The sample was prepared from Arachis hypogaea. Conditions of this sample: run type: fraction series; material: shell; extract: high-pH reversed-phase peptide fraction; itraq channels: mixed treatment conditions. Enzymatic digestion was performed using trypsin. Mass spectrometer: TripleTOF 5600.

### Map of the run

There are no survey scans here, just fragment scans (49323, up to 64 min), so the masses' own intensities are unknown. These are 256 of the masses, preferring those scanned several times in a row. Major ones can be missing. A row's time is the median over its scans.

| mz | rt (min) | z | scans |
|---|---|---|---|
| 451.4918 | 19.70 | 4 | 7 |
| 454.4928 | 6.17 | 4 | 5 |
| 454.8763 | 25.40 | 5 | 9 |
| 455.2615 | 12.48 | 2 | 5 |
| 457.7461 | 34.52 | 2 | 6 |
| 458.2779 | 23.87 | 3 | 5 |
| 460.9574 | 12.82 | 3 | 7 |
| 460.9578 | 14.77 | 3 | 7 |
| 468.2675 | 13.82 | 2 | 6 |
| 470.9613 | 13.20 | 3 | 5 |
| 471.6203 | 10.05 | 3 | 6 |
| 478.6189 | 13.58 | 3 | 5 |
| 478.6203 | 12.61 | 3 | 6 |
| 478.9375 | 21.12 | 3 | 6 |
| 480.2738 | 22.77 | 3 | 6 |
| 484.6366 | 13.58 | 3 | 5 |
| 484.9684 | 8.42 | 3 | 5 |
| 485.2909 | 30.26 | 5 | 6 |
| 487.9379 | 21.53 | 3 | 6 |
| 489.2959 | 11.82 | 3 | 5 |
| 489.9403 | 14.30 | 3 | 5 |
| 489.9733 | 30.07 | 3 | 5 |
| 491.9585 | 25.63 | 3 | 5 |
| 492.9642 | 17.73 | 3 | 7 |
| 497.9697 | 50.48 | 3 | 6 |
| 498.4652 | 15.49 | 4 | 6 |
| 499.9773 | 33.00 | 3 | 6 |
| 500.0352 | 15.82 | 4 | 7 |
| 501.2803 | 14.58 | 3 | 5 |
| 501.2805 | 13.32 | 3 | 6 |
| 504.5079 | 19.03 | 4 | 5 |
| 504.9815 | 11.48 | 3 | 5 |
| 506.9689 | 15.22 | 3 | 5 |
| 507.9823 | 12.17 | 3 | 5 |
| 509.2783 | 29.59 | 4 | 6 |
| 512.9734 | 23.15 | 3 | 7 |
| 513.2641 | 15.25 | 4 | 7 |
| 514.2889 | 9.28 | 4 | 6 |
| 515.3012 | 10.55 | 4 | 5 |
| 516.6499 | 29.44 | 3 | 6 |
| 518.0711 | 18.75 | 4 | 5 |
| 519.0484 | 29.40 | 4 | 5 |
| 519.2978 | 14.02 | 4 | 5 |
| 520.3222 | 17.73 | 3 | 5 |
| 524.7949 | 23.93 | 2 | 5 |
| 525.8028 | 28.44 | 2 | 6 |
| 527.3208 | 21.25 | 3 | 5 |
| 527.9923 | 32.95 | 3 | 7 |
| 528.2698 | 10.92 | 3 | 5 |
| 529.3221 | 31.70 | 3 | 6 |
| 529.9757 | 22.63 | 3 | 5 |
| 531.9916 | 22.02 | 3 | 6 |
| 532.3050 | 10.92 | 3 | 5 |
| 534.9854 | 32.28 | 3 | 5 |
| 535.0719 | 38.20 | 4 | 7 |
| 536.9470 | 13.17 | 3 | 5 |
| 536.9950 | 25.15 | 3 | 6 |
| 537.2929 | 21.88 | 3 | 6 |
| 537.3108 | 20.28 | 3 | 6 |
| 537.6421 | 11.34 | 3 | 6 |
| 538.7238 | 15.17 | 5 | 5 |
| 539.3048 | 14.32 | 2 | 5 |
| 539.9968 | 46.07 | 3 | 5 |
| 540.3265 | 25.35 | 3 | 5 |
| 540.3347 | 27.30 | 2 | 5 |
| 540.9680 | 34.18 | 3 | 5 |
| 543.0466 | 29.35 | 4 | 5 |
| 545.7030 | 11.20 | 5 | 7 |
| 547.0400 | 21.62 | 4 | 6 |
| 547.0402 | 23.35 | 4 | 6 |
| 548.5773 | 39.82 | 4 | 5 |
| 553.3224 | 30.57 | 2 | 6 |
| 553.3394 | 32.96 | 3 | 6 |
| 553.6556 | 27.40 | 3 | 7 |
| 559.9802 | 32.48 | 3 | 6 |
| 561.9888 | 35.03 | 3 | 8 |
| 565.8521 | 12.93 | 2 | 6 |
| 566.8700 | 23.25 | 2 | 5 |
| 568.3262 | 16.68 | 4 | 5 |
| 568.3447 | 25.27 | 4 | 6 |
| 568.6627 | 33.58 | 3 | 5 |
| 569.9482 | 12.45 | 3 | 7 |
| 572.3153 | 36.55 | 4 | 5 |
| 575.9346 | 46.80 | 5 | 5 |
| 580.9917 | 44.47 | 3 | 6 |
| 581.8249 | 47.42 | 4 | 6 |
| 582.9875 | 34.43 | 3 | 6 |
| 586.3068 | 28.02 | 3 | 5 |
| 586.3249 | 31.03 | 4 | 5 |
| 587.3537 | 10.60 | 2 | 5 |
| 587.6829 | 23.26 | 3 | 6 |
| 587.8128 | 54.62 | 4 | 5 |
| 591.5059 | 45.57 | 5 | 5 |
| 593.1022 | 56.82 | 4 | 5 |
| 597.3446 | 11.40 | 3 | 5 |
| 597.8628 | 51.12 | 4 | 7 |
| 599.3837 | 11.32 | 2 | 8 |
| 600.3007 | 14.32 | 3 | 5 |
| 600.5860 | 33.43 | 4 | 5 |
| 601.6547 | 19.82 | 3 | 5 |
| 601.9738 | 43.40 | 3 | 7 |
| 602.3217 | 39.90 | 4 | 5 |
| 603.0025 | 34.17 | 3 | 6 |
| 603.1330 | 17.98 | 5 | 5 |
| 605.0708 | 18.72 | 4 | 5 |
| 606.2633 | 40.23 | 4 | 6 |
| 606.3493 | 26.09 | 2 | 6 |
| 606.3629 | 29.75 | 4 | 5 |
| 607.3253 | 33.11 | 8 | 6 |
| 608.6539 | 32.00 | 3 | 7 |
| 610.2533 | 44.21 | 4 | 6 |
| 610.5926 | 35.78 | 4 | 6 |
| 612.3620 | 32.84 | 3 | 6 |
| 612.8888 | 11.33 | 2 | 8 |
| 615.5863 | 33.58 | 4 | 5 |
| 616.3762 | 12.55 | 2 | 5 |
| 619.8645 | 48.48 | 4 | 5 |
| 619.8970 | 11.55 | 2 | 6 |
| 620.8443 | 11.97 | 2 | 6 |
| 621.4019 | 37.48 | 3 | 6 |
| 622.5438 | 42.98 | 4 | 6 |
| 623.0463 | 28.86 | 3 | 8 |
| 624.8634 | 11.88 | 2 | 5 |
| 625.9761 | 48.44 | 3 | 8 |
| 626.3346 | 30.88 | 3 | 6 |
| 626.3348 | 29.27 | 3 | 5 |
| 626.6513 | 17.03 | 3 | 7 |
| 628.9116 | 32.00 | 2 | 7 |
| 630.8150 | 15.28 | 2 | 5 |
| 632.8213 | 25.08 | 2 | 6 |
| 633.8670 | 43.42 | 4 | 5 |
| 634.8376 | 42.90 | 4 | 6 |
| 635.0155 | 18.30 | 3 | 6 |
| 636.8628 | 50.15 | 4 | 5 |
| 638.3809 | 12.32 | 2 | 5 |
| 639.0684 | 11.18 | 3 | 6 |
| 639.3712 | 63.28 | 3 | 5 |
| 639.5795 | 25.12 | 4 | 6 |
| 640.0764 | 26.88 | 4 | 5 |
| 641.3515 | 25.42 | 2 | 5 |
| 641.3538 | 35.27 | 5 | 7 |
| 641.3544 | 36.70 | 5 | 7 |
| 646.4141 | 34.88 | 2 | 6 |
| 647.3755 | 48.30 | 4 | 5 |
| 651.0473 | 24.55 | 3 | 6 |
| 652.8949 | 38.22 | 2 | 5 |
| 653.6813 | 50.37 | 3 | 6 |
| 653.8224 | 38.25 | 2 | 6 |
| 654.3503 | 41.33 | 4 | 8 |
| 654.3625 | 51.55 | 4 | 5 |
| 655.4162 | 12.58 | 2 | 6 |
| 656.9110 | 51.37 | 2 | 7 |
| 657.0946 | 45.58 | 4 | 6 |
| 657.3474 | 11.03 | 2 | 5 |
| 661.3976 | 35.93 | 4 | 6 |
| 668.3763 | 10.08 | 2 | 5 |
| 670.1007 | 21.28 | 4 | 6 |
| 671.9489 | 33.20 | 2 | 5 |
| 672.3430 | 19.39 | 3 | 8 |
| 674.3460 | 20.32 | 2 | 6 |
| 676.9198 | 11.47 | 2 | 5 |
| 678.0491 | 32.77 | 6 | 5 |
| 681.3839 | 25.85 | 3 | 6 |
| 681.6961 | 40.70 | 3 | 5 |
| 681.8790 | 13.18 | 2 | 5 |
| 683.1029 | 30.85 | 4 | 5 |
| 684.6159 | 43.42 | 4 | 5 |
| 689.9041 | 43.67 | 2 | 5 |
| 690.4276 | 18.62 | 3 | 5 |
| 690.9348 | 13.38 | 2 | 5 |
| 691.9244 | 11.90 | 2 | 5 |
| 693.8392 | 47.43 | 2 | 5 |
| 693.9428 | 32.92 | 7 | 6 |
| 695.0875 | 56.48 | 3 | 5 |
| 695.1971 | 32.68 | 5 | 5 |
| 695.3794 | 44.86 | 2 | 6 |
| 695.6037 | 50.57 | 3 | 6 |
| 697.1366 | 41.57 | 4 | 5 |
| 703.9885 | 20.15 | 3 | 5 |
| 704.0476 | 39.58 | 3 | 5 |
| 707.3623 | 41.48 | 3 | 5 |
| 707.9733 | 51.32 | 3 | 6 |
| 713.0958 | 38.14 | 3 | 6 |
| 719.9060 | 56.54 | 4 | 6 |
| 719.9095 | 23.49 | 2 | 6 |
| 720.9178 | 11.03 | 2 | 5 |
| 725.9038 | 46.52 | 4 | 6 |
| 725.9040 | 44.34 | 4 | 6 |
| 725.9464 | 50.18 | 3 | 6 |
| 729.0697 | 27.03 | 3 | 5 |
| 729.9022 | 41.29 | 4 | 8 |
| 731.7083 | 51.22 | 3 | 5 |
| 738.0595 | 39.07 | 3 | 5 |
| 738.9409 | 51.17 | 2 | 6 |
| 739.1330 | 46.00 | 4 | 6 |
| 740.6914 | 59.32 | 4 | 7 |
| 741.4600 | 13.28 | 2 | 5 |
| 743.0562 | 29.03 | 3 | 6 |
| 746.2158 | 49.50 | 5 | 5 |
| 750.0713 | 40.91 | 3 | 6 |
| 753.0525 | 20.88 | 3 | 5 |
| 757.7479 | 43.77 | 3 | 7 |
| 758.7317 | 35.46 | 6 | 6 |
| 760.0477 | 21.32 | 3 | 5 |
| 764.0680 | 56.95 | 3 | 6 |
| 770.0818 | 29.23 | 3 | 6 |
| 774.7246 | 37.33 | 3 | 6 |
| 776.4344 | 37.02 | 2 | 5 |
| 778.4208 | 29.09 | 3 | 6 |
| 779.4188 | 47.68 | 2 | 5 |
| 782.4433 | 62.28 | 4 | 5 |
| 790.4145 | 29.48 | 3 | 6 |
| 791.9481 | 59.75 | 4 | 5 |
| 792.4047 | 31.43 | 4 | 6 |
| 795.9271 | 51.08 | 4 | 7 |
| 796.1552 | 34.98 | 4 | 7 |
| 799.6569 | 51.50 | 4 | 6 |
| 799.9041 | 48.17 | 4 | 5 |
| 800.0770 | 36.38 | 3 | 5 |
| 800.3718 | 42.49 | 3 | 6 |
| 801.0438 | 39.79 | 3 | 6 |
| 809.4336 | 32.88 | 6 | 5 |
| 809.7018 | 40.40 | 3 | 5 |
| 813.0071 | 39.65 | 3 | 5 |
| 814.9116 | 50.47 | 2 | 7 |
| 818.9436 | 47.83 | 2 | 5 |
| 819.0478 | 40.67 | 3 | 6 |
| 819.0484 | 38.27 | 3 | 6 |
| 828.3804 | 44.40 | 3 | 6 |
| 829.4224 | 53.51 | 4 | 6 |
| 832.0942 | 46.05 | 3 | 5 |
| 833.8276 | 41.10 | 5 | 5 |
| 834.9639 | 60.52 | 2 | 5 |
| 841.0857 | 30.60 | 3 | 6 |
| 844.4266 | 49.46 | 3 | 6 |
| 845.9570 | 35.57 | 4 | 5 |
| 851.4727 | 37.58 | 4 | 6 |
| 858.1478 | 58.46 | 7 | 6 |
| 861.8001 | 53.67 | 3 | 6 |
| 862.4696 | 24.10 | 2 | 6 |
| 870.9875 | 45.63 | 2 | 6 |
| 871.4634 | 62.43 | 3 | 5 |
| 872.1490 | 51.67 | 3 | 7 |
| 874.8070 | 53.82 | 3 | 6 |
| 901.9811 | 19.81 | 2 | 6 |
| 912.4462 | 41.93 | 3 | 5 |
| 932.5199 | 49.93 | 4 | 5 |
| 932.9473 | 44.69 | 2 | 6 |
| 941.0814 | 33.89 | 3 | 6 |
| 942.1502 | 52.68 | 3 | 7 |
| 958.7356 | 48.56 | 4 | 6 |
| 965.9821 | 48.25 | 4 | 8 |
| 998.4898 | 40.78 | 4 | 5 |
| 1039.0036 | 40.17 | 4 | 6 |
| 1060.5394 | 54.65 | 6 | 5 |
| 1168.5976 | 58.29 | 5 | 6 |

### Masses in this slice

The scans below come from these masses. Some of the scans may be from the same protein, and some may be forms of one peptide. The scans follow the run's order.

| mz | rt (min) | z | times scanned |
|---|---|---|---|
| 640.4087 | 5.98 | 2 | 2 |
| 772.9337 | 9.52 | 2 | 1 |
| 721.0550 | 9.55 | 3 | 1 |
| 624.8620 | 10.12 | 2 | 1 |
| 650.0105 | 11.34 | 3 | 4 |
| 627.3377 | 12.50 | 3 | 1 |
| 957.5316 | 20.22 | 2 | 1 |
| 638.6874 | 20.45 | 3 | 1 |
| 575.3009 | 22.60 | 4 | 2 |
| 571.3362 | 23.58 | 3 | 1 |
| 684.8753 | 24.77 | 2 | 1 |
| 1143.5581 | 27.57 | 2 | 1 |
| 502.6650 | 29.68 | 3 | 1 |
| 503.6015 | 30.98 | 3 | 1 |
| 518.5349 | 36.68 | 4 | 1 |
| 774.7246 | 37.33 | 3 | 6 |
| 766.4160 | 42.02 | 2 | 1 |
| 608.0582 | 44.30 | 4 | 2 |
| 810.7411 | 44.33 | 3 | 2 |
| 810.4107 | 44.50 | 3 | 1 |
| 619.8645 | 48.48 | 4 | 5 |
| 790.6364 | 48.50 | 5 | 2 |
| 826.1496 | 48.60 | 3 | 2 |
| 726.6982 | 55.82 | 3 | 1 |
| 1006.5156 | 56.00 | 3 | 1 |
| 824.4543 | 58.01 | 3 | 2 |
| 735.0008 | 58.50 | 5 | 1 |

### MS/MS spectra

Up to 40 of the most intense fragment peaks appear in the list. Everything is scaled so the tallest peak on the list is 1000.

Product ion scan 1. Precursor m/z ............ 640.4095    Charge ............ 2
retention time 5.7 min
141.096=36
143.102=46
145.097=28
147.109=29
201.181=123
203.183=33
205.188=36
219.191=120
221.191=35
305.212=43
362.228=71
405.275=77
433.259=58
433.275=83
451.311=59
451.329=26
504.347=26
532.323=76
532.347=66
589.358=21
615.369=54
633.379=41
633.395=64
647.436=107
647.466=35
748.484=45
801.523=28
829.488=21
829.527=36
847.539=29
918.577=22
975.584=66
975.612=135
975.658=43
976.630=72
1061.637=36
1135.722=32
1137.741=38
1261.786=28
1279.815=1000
Proposed peptides:
* [iTRAQ8plex]-GAVTPVK[iTRAQ8plex] - 99%
Peak assignments: tag ion (305.212) | b1 (362.228) | a2 (405.275) | b2 (433.275) | y1 (451.311) | a3 (504.347) | b3 (532.347) | b4-H2O (615.369) | b4 (633.395) | y3 (647.436) | y4 (748.484) | b6 (829.488) | y5-H2O (829.527) | y5 (847.539) | y6 (918.577) | prec (1279.815)

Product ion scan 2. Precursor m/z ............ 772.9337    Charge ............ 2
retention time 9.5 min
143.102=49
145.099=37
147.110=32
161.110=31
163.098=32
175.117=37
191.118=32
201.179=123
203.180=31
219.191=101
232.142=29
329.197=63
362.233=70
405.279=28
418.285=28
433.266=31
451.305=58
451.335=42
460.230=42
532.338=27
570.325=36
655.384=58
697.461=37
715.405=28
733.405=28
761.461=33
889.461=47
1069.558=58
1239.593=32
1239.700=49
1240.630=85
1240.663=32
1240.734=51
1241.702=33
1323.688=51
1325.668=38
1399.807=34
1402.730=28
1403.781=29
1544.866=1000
Proposed peptides:
* [iTRAQ8plex]-GAHYDFVK[iTRAQ8plex] - 90%
Peak assignments: b1 (362.233) | a2 (405.279) | b2 (433.266) | b3 (570.325) | y3 (697.461) | b4 (733.405) | prec (1544.866)

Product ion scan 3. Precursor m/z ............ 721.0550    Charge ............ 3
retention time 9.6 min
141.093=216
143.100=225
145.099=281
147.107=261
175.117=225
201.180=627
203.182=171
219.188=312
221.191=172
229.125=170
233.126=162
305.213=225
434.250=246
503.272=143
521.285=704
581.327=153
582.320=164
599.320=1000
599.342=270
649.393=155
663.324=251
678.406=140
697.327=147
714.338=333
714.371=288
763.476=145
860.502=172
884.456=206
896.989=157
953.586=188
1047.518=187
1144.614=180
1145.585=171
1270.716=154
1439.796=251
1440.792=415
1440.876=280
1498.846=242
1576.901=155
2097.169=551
Proposed peptides:
* [iTRAQ8plex]-TDK[iTRAQ8plex]PYGIN[Deamidated]GGM[Oxidation]NLR - 50%
Peak assignments: y1 (175.117) | tag ion (305.213) | b2-H2O (503.272) | b2 (521.285) | y6 (663.324) | y9-CH4SO (884.456) | b3 (953.586) | y10-CH4SO (1047.518) | b6 (1270.716) | b8 (1498.846)

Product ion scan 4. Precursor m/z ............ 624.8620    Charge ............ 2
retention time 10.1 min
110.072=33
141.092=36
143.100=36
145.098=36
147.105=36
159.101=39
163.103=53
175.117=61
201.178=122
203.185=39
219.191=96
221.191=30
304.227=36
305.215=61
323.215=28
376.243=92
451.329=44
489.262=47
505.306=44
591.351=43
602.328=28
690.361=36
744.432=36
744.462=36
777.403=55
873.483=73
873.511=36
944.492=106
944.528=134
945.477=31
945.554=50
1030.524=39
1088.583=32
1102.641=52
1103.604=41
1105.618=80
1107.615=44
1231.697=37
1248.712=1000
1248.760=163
Proposed peptides:
* [iTRAQ8plex]-AEANSILAR - 90%
Peak assignments: y1 (175.117) | b1 (376.243) | b4 (690.361) | y7 (744.432) | b5 (777.403) | y8 (873.483) | prec (1248.712)

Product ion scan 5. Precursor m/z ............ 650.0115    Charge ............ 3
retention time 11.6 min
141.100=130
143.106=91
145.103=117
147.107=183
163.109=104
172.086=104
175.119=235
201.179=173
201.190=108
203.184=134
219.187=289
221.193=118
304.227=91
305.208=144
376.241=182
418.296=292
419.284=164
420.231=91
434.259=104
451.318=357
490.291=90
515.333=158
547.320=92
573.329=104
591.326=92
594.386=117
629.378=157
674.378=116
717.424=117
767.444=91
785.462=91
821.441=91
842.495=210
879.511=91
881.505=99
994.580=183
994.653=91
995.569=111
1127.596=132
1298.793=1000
Proposed peptides:
* [iTRAQ8plex]-ANTTEGGGGGGGVNINIR - 90%
Peak assignments: y1 (175.119) | b2 (490.291) | y4 (515.333) | b3-H2O (573.329) | y5 (629.378) | b4-H2O (674.378) | y7 (785.462) | b5 (821.441) | y8 (842.495) | y13 (1127.596)

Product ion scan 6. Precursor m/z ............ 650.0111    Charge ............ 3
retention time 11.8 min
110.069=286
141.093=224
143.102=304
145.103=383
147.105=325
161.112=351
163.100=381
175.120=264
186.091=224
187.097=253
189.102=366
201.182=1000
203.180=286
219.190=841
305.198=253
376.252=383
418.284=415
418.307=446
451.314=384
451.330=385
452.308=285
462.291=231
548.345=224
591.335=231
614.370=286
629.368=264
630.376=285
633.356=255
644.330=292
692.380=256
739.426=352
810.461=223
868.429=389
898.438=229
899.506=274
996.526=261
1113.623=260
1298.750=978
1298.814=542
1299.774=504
Proposed peptides:
* [iTRAQ8plex]-ANTTEGGGGGGGVNINIR - 90%
Peak assignments: y1 (175.120) | b1 (376.252) | a2 (462.291) | b3 (591.335) | y5 (629.368) | prec-NH3 3+ (644.330) | b4 (692.380) | y9 (899.506) | y11-NH3 (996.526)

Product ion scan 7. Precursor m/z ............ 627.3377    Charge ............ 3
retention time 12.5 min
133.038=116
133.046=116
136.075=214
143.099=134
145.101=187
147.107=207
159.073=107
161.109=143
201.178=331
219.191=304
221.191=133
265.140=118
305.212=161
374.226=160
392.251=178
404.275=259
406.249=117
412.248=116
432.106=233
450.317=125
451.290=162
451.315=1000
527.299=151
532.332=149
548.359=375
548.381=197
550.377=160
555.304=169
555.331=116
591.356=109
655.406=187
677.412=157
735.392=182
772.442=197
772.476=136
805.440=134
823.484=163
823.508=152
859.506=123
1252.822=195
Proposed peptides:
* [iTRAQ8plex]-SADGLGTC[Carbamidomethyl]TYVK[iTRAQ8plex] - 90%
Peak assignments: imm Y (136.075) | tag ion (305.212) | b1 (392.251) | y1 (451.315) | y2 (550.377) | b6 (805.440)

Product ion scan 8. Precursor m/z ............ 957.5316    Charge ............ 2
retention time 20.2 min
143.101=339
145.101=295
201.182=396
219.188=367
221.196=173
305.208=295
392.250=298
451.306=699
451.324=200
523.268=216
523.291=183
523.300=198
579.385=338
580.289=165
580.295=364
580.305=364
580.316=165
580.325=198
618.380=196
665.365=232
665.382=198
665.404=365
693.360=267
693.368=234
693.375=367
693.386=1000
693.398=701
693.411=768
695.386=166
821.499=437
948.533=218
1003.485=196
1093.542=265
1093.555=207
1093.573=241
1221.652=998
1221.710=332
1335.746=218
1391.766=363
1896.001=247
Proposed peptides:
* [iTRAQ8plex]-SMGLPTSDELQK[iTRAQ8plex] - 99%
Peak assignments: b1 (392.250) | y1 (451.324) | b2 (523.291) | y2 (579.385) | b3 (580.305) | b4 (693.386) | y4 (821.499) | prec-H2O 2+ (948.533) | b8 (1093.555) | y8 (1221.652) | y10 (1391.766)

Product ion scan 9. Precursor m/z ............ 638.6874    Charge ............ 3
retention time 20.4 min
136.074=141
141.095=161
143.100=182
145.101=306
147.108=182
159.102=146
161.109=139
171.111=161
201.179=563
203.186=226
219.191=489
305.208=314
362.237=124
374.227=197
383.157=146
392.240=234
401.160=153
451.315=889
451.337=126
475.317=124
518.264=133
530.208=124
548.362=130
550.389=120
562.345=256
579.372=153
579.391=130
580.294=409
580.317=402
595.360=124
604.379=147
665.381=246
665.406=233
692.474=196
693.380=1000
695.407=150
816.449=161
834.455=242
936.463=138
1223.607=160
The same neutral mass as scan 8, in a different charge state and at about the same time. Shared peaks include that scan's b1, b3, b4, y1 and y2.
Proposed peptides:
* [iTRAQ8plex]-SMGLPTSDELQK[iTRAQ8plex] - 99%
Peak assignments: tag ion (305.208) | b1 (392.240) | PTSD internal (401.160) | y1 (451.315) | PTSDE internal (530.208) | y2-NH3 (562.345) | y2 (579.372) | b3 (580.317) | y3 (692.474) | b4 (693.380)

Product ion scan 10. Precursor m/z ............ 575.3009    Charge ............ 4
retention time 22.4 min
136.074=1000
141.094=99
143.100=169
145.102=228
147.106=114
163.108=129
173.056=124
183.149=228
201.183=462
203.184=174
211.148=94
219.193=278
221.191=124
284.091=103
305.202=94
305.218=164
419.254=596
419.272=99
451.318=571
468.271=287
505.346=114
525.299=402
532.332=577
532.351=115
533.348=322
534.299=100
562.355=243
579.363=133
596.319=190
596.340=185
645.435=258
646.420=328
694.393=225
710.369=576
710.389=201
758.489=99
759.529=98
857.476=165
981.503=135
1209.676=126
Proposed peptides:
* [iTRAQ8plex]-YGANVDGYSPIYDQK[iTRAQ8plex] - 99%
Peak assignments: imm Y (136.074) | y1 (451.318) | b1 (468.271) | b2 (525.299) | y6 2+ (534.299) | y2-NH3 (562.355) | b3 (596.340) | y3 (694.393) | b4 (710.369) | y4 (857.476) | b7 (981.503)

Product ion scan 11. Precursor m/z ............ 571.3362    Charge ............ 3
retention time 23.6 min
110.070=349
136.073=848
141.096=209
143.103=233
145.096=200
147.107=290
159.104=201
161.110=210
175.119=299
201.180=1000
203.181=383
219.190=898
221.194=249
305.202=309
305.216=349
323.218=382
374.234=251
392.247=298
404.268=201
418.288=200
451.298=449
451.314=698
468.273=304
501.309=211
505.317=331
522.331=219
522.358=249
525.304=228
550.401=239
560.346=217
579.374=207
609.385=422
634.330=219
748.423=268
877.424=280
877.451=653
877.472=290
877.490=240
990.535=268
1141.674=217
Proposed peptides:
* [iTRAQ8plex]-SLQEDLISAK[iTRAQ8plex] - 75%
Peak assignments: y3 2+ (305.202) | b1 (392.247) | y5 2+ (418.288) | y1 (451.314) | y2 (522.358) | y3 (609.385) | b5 (877.451) | b6 (990.535)

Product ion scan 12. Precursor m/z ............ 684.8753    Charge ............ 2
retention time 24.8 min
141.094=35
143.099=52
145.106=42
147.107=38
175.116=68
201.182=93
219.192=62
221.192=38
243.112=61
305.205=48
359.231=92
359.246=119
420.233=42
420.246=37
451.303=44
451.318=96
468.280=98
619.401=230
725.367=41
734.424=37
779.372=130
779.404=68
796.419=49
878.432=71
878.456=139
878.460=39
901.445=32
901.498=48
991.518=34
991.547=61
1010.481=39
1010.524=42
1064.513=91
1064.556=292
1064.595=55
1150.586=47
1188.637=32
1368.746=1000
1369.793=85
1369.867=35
Proposed peptides:
* [iTRAQ8plex]-YQEAVDALR - 99%
Peak assignments: y1 (175.116) | y3 (359.246) | b1 (468.280) | b3 (725.367) | b4-NH3 (779.404) | b4 (796.419) | b5-NH3 (878.456) | y8 (901.498) | b6 (1010.524) | b7-NH3 (1064.513) | prec (1368.746)

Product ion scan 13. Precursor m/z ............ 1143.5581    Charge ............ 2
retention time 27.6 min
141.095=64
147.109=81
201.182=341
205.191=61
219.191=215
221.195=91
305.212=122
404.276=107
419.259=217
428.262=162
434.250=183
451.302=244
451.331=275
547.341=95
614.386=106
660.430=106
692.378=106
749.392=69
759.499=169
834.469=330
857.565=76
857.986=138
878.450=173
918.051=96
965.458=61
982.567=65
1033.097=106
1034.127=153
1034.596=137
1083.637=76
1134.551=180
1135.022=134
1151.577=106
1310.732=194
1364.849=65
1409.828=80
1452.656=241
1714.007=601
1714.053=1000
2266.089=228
Proposed peptides:
* [iTRAQ8plex]-NSWGESWGEDGYYK[iTRAQ8plex] - 90%
Peak assignments: tag ion (305.212) | b1 (419.259) | y2 (614.386) | b3 (692.378) | b4 (749.392) | y4 (834.469) | b5 (878.450) | b6 (965.458) | prec-H2O 2+ (1134.551) | prec-NH3 2+ (1135.022) | b10 (1452.656)

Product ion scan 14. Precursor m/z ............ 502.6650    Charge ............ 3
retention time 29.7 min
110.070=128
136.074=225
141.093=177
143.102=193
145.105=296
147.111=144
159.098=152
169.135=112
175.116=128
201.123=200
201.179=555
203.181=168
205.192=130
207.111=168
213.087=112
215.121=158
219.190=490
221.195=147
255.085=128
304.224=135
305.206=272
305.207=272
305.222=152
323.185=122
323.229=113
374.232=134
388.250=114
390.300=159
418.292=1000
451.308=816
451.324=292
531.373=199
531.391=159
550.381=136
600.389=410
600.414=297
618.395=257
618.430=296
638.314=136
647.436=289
Proposed peptides:
* [iTRAQ8plex]-ILSLQPVK[iTRAQ8plex] - 99%
Peak assignments: y4 2+ (388.250) | a1 (390.300) | b1 (418.292) | y1 (451.308) | b2 (531.373) | y2 (550.381) | b3-H2O (600.389) | y3 (647.436)

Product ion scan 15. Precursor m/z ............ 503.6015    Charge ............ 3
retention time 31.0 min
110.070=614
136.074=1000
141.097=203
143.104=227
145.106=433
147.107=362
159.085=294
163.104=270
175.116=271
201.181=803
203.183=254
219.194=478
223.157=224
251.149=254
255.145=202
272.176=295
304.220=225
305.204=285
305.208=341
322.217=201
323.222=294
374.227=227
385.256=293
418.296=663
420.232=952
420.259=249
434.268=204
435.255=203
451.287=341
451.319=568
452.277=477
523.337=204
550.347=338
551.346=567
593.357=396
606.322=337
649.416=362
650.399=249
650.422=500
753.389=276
Proposed peptides:
* [iTRAQ8plex]-DWFYAHIPR - 99%
Peak assignments: imm H (110.070) | imm Y (136.074) | y1 (175.116) | y2-NH3 (255.145) | y2 (272.176) | y3 (385.256) | b1 (420.232) | y5 (593.357) | b2 (606.322) | b3 (753.389)

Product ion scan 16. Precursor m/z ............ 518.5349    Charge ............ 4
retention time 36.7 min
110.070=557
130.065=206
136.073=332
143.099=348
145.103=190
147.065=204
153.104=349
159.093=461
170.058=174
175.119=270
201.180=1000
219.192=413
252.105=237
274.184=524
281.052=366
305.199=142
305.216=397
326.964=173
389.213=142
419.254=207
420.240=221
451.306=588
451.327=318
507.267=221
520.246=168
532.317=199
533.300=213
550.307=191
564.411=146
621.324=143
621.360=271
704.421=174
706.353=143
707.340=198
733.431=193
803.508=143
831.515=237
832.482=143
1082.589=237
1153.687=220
Proposed peptides:
* [iTRAQ8plex]-STGAPLHNAIVWMDVR - 90%
Peak assignments: imm H (110.070) | imm W (159.093) | y1 (175.119) | y2 (274.184) | y3 (389.213) | y4 (520.246) | b3 (550.307) | b4 (621.360) | b8 (1082.589)

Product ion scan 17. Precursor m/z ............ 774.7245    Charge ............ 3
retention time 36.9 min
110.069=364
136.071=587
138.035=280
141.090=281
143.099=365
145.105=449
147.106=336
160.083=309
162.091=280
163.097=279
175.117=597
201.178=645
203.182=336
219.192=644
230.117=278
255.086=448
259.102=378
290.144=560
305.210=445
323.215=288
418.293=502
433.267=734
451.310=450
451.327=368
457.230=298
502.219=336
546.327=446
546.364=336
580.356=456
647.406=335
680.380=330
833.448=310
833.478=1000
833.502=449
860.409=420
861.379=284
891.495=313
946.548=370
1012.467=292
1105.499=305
Proposed peptides:
* [iTRAQ8plex]-QLTADLEAAGSTPFNPDDR - 99%
Peak assignments: y1 (175.117) | y2 (290.144) | tag ion (305.210) | b1 (433.267) | y4 (502.219) | b2 (546.364) | b3 (647.406) | b5 (833.478) | b6 (946.548) | y10 (1105.499)

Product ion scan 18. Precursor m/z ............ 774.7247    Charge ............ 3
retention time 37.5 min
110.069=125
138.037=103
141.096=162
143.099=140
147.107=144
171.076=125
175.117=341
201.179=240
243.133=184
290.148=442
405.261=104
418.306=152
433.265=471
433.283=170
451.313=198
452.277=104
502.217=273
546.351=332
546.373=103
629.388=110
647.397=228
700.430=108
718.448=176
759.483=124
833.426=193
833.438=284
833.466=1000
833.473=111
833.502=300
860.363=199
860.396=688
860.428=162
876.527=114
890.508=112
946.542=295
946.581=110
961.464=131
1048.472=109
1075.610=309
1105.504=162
Same precursor as scan 17. The peaks in common include scan 17's b2, b3, b5, b6, y1, y2, y4 and y10.
Proposed peptides:
* [iTRAQ8plex]-QLTADLEAAGSTPFNPDDR - 99%
Peak assignments: y1 (175.117) | LE internal (243.133) | y2 (290.148) | b1 (433.265) | y4 (502.217) | b2 (546.351) | b3-H2O (629.388) | b3 (647.397) | b4-H2O (700.430) | b4 (718.448) | b5 (833.466) | y7 (860.396) | b6 (946.542) | y9 (1048.472) | b7 (1075.610) | y10 (1105.504)

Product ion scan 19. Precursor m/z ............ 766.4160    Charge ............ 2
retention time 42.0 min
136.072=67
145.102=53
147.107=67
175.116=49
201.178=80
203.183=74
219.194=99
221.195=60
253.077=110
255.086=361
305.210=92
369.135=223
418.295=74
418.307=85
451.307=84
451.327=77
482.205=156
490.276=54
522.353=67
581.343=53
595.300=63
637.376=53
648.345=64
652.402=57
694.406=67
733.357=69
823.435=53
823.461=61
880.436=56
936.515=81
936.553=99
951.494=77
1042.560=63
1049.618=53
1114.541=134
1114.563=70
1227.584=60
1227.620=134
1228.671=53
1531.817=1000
Proposed peptides:
* [iTRAQ8plex]-LYAFGGEFAPR - 90%
Peak assignments: y1 (175.116) | b1 (418.295) | y4 (490.276) | b3 (652.402) | y7 (733.357) | y8 (880.436) | b7 (1042.560) | y10 (1114.541) | prec (1531.817)

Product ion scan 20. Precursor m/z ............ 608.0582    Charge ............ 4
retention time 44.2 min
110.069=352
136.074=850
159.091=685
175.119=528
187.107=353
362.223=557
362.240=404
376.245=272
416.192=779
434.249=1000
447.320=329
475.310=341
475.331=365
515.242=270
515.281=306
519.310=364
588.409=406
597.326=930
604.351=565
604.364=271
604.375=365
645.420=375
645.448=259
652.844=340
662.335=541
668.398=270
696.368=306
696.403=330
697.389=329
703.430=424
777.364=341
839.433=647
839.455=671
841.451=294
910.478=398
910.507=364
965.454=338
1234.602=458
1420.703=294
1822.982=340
Proposed peptides:
* [iTRAQ8plex]-EYVVDVWSGNHPFYLGSR - 90%
Peak assignments: imm H (110.069) | imm Y (136.074) | imm W (159.091) | y1 (175.119) | b1 (434.249) | b2 (597.326) | a3 (668.398) | y7 (839.433) | b5 (910.478) | y11 (1234.602) | y12 (1420.703)

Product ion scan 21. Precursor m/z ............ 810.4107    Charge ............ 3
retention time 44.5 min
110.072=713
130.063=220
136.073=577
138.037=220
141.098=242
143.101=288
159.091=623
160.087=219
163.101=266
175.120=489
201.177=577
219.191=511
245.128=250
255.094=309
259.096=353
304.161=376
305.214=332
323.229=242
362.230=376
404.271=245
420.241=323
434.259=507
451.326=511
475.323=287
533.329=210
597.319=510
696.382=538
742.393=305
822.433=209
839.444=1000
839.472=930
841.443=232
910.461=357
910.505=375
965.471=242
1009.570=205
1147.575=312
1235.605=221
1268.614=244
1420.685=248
The same neutral mass as scan 20, in a different charge state and at about the same time. Recurring here: that scan's b1, b2, y1, y7 and y12.
Proposed peptides:
* [iTRAQ8plex]-EYVVDVWSGNHPFYLGSR - 99%
Peak assignments: imm H (110.072) | imm Y (136.073) | imm W (159.091) | y3 2+ (160.087) | y1 (175.120) | y2-NH3 (245.128) | tag ion (305.214) | b1 (434.259) | b2 (597.319) | b3 (696.382) | y6 (742.393) | y7-NH3 (822.433) | y7 (839.444) | b5 (910.505) | b6 (1009.570) | y10 (1147.575) | y12 (1420.685)

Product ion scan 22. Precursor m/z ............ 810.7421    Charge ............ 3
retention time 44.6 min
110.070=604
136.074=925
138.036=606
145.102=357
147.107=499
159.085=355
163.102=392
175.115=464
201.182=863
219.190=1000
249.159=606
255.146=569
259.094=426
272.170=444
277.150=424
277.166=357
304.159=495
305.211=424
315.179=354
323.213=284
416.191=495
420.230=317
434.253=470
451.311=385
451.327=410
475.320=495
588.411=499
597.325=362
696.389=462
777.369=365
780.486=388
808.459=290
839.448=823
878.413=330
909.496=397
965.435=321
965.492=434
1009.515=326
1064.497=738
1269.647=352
Proposed peptides:
* [iTRAQ8plex]-EYVVDVWSGNHPFYLGSR at M+1 - 35%
* [iTRAQ8plex]-EYVVDVWSGN[Deamidated]HPFYLGSR - 15%
A deamidated peptide is hard to tell from a heavier isotope of the unmodified one.
Peak assignments (top candidate): imm H (110.070) | imm Y (136.074) | y7 2+ (420.230) | b1 (434.253) | b2 (597.325) | b3 (696.389) | y7 (839.448)

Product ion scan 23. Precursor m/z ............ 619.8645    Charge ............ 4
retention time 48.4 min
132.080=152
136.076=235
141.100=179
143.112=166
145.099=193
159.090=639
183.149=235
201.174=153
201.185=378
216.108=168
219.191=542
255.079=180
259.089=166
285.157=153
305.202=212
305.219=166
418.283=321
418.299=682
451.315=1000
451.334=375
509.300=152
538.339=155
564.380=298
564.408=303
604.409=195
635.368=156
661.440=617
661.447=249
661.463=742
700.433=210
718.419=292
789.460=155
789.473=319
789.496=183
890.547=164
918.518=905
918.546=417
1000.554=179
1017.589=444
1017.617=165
Proposed peptides:
* [iTRAQ8plex]-IVSNAEVIGNVATGWPIK[iTRAQ8plex] - 90%
Peak assignments: imm W (159.090) | IGN internal (285.157) | b1 (418.299) | y1 (451.315) | y2 (564.408) | b3 (604.409) | y3 (661.463) | b4-H2O (700.433) | b5 (789.473) | b6 (918.518) | b7-NH3 (1000.554) | b7 (1017.589)

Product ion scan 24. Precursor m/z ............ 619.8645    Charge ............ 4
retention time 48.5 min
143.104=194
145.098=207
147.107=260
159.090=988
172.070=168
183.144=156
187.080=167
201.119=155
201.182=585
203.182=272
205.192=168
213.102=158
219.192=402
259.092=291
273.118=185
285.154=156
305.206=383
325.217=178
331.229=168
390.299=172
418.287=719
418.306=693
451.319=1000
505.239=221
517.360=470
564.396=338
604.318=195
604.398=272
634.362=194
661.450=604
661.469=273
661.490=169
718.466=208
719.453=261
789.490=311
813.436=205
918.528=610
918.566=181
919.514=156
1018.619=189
Same precursor as scan 23 and at about the same time. Recurring here: that scan's b3, b5, b6, y1, y2 and y3.
Proposed peptides:
* [iTRAQ8plex]-IVSNAEVIGNVATGWPIK[iTRAQ8plex] - 90%
Peak assignments: imm W (159.090) | SNA internal (273.118) | IGN internal (285.154) | y3 2+ (331.229) | a1 (390.299) | y1 (451.319) | b2 (517.360) | y2 (564.396) | b3 (604.398) | y3 (661.450) | b5 (789.490) | b6 (918.528)

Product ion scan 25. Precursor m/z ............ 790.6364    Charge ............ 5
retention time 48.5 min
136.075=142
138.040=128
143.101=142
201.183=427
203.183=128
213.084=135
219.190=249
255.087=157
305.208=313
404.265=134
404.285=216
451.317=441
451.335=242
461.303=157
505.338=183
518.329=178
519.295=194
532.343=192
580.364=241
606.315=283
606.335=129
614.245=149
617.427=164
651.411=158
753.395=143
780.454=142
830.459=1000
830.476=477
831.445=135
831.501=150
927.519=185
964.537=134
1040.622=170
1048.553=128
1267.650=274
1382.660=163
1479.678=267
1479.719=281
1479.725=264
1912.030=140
Proposed peptides:
* [iTRAQ8plex]-VGGPTNPLLADGGLSTVIAK[iTRAQ8plex]PN[Deamidated]GASGELFSSSLGR - 85%
Peak assignments: b1 (404.285) | b2 (461.303) | b3 (518.329) | y5 (519.295) | y6 (606.315) | y7 (753.395) | b6 (830.459) | b7 (927.519) | b8 (1040.622) | y18 2+ (1048.553) | y13 (1267.650) | y14 (1382.660) | y15 (1479.719) | y16 (1912.030)

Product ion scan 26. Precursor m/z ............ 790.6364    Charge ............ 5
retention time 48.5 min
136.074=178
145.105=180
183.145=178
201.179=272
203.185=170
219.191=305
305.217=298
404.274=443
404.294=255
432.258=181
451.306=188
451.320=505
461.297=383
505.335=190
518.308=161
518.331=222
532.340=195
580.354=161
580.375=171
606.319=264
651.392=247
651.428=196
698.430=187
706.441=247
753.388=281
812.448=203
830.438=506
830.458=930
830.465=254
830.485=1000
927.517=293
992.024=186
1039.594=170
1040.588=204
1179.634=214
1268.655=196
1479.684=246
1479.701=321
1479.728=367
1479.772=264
Same precursor as scan 25 and at about the same time. The peaks in common include that scan's b2, b6, b7, y6, y7 and y15.
Proposed peptides:
* [iTRAQ8plex]-VGGPTNPLLADGGLSTVIAK[iTRAQ8plex]PN[Deamidated]GASGELFSSSLGR - 70%
Peak assignments: y4 (432.258) | b2 (461.297) | y6 (606.319) | y7 (753.388) | b6-H2O (812.448) | b6 (830.465) | b7 (927.517) | y17 2+ (992.024) | y15 (1479.701)

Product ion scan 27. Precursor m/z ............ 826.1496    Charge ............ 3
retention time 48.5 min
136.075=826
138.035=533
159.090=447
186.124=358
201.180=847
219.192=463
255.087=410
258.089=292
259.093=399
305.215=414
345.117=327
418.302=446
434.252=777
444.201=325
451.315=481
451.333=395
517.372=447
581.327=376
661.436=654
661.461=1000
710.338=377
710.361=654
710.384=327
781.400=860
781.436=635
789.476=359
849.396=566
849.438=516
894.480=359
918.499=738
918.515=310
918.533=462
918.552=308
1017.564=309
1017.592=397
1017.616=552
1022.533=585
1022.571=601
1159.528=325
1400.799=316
Same neutral mass as scan 23, in a different charge state and at about the same time. Shared peaks include that scan's b1, b5, b6, b7, y1 and y3.
Proposed peptides:
* [iTRAQ8plex]-IVSNAEVIGNVATGWPIK[iTRAQ8plex] - 90%
Peak assignments: imm W (159.090) | tag ion (305.215) | b1 (418.302) | y1 (451.315) | b2 (517.372) | y3 (661.461) | b5 (789.476) | b6 (918.515) | b7 (1017.592) | b11 (1400.799)

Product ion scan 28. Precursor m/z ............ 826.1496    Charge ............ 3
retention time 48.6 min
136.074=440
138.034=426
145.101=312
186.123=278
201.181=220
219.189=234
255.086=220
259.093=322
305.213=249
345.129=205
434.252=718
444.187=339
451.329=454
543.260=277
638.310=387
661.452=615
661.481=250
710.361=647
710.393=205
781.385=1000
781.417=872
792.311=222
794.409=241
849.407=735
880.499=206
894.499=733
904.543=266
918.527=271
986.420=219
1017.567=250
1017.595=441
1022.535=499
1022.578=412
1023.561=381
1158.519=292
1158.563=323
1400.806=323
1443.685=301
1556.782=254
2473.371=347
The same precursor as scan 27 and at about the same time. The peaks in common include scan 27's b6, b7, b11 and y3.
Proposed peptides:
* [iTRAQ8plex]-IVSNAEVIGNVATGWPIK[iTRAQ8plex] - 90%
Peak assignments: tag ion (305.213) | y3 (661.452) | y5 (904.543) | b6 (918.527) | b7 (1017.595) | b11 (1400.806)

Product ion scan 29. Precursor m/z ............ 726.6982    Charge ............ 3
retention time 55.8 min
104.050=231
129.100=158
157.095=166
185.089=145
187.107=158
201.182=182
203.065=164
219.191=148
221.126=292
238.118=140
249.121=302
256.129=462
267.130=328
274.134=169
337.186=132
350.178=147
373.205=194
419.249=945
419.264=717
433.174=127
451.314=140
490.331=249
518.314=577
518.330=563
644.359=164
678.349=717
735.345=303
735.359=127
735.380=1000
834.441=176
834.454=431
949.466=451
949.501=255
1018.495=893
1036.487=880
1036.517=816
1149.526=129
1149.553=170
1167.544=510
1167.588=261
Proposed peptides:
* [iTRAQ8plex]-NVC[Carbamidomethyl]GVDSMVSSVVATTFT - 99%
Peak assignments: imm M (104.050) | GV internal (157.095) | VS internal (187.107) | DS internal (203.065) | y2-H2O (249.121) | y2 (267.130) | y3-H2O (350.178) | VSSV internal (373.205) | b1 (419.249) | VDSM internal (433.174) | a2 (490.331) | b2 (518.330) | b3 (678.349) | b4 (735.380) | b5 (834.441) | b6 (949.466) | b7-H2O (1018.495) | b7 (1036.517) | b8-H2O (1149.526) | b8 (1167.544)

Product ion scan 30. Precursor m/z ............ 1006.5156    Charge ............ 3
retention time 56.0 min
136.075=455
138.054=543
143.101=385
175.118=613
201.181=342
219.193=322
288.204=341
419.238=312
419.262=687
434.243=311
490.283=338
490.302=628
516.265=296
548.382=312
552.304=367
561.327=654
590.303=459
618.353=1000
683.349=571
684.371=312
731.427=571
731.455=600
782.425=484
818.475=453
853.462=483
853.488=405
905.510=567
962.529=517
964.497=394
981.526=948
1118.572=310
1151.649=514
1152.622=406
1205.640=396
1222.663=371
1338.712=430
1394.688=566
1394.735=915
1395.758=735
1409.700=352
Proposed peptides:
* [iTRAQ8plex]-NAAGISSGSSSADTIGDAGLQAVMTYLR - 99%
Peak assignments: imm Y (136.075) | y1 (175.118) | y2 (288.204) | b1 (419.262) | y3-NH3 (434.243) | b2 (490.302) | y4 (552.304) | b3 (561.327) | b4 (618.353) | y5 (683.349) | b5 (731.427) | y6 (782.425) | b6 (818.475) | y7 (853.462) | b7 (905.510) | b8 (962.529) | y8-NH3 (964.497) | y8 (981.526) | b10-H2O (1118.572) | y11-NH3 (1205.640) | y11 (1222.663) | y13 (1394.688) | b13 (1409.700)

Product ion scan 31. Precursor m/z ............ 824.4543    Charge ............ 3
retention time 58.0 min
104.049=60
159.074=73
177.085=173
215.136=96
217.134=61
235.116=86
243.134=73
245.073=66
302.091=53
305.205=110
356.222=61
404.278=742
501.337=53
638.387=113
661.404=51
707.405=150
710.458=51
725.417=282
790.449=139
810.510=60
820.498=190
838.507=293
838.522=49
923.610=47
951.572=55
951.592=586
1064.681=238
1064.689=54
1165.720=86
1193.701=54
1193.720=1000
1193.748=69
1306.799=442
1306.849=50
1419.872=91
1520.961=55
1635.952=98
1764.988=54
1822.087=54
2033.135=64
Proposed peptides:
* [iTRAQ8plex]-VPHSLLLEILTDEGAGTMITG - 99%
Peak assignments: y2-H2O (159.074) | y2 (177.085) | PH internal (235.116) | LE internal (243.134) | b1 (404.278) | b2 (501.337) | b3 (638.387) | PHSLLL internal (661.404) | b4-H2O (707.405) | b10 2+ (710.458) | b4 (725.417) | a5 (810.510) | b5-H2O (820.498) | b5 (838.507) | b6 (951.592) | b7 (1064.681) | a8 (1165.720) | b8 (1193.720) | b9 (1306.799) | b10 (1419.872) | b11 (1520.961) | b12 (1635.952) | b13 (1764.988) | b17-H2O (2033.135)

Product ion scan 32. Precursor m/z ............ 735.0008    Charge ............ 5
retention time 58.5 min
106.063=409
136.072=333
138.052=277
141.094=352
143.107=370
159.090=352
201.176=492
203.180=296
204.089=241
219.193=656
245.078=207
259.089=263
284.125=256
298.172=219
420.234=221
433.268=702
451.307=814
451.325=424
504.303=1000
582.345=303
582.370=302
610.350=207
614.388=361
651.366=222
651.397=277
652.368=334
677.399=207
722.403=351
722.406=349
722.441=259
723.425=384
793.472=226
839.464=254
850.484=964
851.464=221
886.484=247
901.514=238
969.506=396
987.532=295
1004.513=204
Proposed peptides:
* [iTRAQ8plex]-GAAFAAGLAAGIWK[iTRAQ8plex]EDFIFDTAEQMK[iTRAQ8plex] - 90%
Peak assignments: imm W (159.090) | y4 2+ (420.234) | b2 (433.268) | y1 (451.325) | b3 (504.303) | y2 (582.370) | b4 (651.366) | b5 (722.406) | y4 (839.464) | b7 (850.484)

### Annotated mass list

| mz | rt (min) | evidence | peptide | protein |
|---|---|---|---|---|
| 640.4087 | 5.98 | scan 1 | [iTRAQ8plex]-GAVTPVK[iTRAQ8plex] | Cysteine proteinase (A0A444YGD5) |
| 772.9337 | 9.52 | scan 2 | [iTRAQ8plex]-GAHYDFVK[iTRAQ8plex] | Carbonic anhydrase (A0A444ZV68) |
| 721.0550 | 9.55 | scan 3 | [iTRAQ8plex]-TDK[iTRAQ8plex]PYGIN[Deamidated]GGM[Oxidation]NLR (uncertain) | Photosystem II 10 kDa polypeptide, chloroplastic (A0A445CH92), if the peptide is right |
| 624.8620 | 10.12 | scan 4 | [iTRAQ8plex]-AEANSILAR | Uncharacterized protein (A0A445CRR2) |
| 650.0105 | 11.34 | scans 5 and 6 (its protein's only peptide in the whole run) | [iTRAQ8plex]-ANTTEGGGGGGGVNINIR | Ubiquitin domain-containing protein (A0A444WUT7) (rests on one peptide) |
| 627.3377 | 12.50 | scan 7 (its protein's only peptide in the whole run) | [iTRAQ8plex]-SADGLGTC[Carbamidomethyl]TYVK[iTRAQ8plex] | Peptidyl-prolyl cis-trans isomerase (A0A0A6ZDY1) (rests on one peptide) |
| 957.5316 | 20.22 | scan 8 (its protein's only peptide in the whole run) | [iTRAQ8plex]-SMGLPTSDELQK[iTRAQ8plex] | CS domain-containing protein (A0A445BSD7) (rests on one peptide) |
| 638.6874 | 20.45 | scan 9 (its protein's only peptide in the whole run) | [iTRAQ8plex]-SMGLPTSDELQK[iTRAQ8plex] | CS domain-containing protein (A0A445BSD7) (rests on one peptide) |
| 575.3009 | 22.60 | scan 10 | [iTRAQ8plex]-YGANVDGYSPIYDQK[iTRAQ8plex] | a variant or close relative of Photosystem II 10 kDa polypeptide, chloroplastic (A0A445CH92) |
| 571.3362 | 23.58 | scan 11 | [iTRAQ8plex]-SLQEDLISAK[iTRAQ8plex] (uncertain) | Uncharacterized protein (A0A445CRR2), if the peptide is right |
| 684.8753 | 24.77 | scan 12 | [iTRAQ8plex]-YQEAVDALR | Uncharacterized protein (A0A445CRR2) |
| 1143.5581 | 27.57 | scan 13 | [iTRAQ8plex]-NSWGESWGEDGYYK[iTRAQ8plex] | Cysteine proteinase (A0A444YGD5) |
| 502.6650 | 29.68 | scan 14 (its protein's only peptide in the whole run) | [iTRAQ8plex]-ILSLQPVK[iTRAQ8plex] | fructose-bisphosphatase (A0A444ZWW0) (rests on one peptide) |
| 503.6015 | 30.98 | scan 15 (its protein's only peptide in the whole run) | [iTRAQ8plex]-DWFYAHIPR | rhamnogalacturonan endolyase (A0A445BU56) (rests on one peptide) |
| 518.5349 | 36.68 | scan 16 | [iTRAQ8plex]-STGAPLHNAIVWMDVR | glycerol kinase (A0A444XFP2) |
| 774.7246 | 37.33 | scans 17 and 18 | [iTRAQ8plex]-QLTADLEAAGSTPFNPDDR | Carbonic anhydrase (A0A444ZV68) |
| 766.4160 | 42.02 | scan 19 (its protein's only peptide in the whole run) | [iTRAQ8plex]-LYAFGGEFAPR | Nitrile-specifier protein (A0A444ZBG5) (rests on one peptide) |
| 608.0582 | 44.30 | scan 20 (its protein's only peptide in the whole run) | [iTRAQ8plex]-EYVVDVWSGNHPFYLGSR | 50S ribosomal protein L31 (A0A444YWY3) (rests on one peptide) |
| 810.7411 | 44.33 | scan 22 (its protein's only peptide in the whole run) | [iTRAQ8plex]-EYVVDVWSGNHPFYLGSR at M+1 (only a guess) | 50S ribosomal protein L31 (A0A444YWY3), if the peptide is right (rests on one peptide) |
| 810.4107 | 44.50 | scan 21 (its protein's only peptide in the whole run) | [iTRAQ8plex]-EYVVDVWSGNHPFYLGSR | 50S ribosomal protein L31 (A0A444YWY3) (rests on one peptide) |
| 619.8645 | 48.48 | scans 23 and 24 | [iTRAQ8plex]-IVSNAEVIGNVATGWPIK[iTRAQ8plex] | glycerol kinase (A0A444XFP2) |
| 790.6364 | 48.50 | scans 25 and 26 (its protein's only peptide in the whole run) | [iTRAQ8plex]-VGGPTNPLLADGGLSTVIAK[iTRAQ8plex]PN[Deamidated]GASGELFSSSLGR | TFIIB-type domain-containing protein (A0A445CLT4) (rests on one peptide) |
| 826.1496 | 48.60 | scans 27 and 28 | [iTRAQ8plex]-IVSNAEVIGNVATGWPIK[iTRAQ8plex] | glycerol kinase (A0A444XFP2) |
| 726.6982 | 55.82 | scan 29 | [iTRAQ8plex]-NVC[Carbamidomethyl]GVDSMVSSVVATTFT | Cysteine proteinase (A0A444YGD5) |
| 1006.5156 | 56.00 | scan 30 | [iTRAQ8plex]-NAAGISSGSSSADTIGDAGLQAVMTYLR | Uncharacterized protein (A0A445CRR2) |
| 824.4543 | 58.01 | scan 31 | [iTRAQ8plex]-VPHSLLLEILTDEGAGTMITG | acetylglutamate kinase (A0A444XYC4) |
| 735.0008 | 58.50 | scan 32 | [iTRAQ8plex]-GAAFAAGLAAGIWK[iTRAQ8plex]EDFIFDTAEQMK[iTRAQ8plex] | glycerol kinase (A0A444XFP2) |

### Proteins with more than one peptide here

- Scans 1, 13 and 29: 3 peptides of Cysteine proteinase (Ahy_B06g079858, A0A444YGD5). These scans cover residues 137-143, 320-333 and 339-356 of its 360 residues.
- Scans 2, 17 and 18: 2 peptides of Carbonic anhydrase (Ahy_B03g062761, A0A444ZV68). These scans cover residues 56-74 and 254-261 of its 280 residues.
- Scans 4, 12 and 30: 3 peptides of Uncharacterized protein (Ahy_A06g028755, A0A445CRR2). These scans cover residues 421-429, 743-751 and 1184-1211 of its 2067 residues. Scan 11 may belong here too.
- Scans 16, 23, 24, 27, 28 and 32: 3 peptides of glycerol kinase (Ahy_B09g095669, A0A444XFP2). These scans cover residues 98-113, 228-245 and 455-480 of its 518 residues.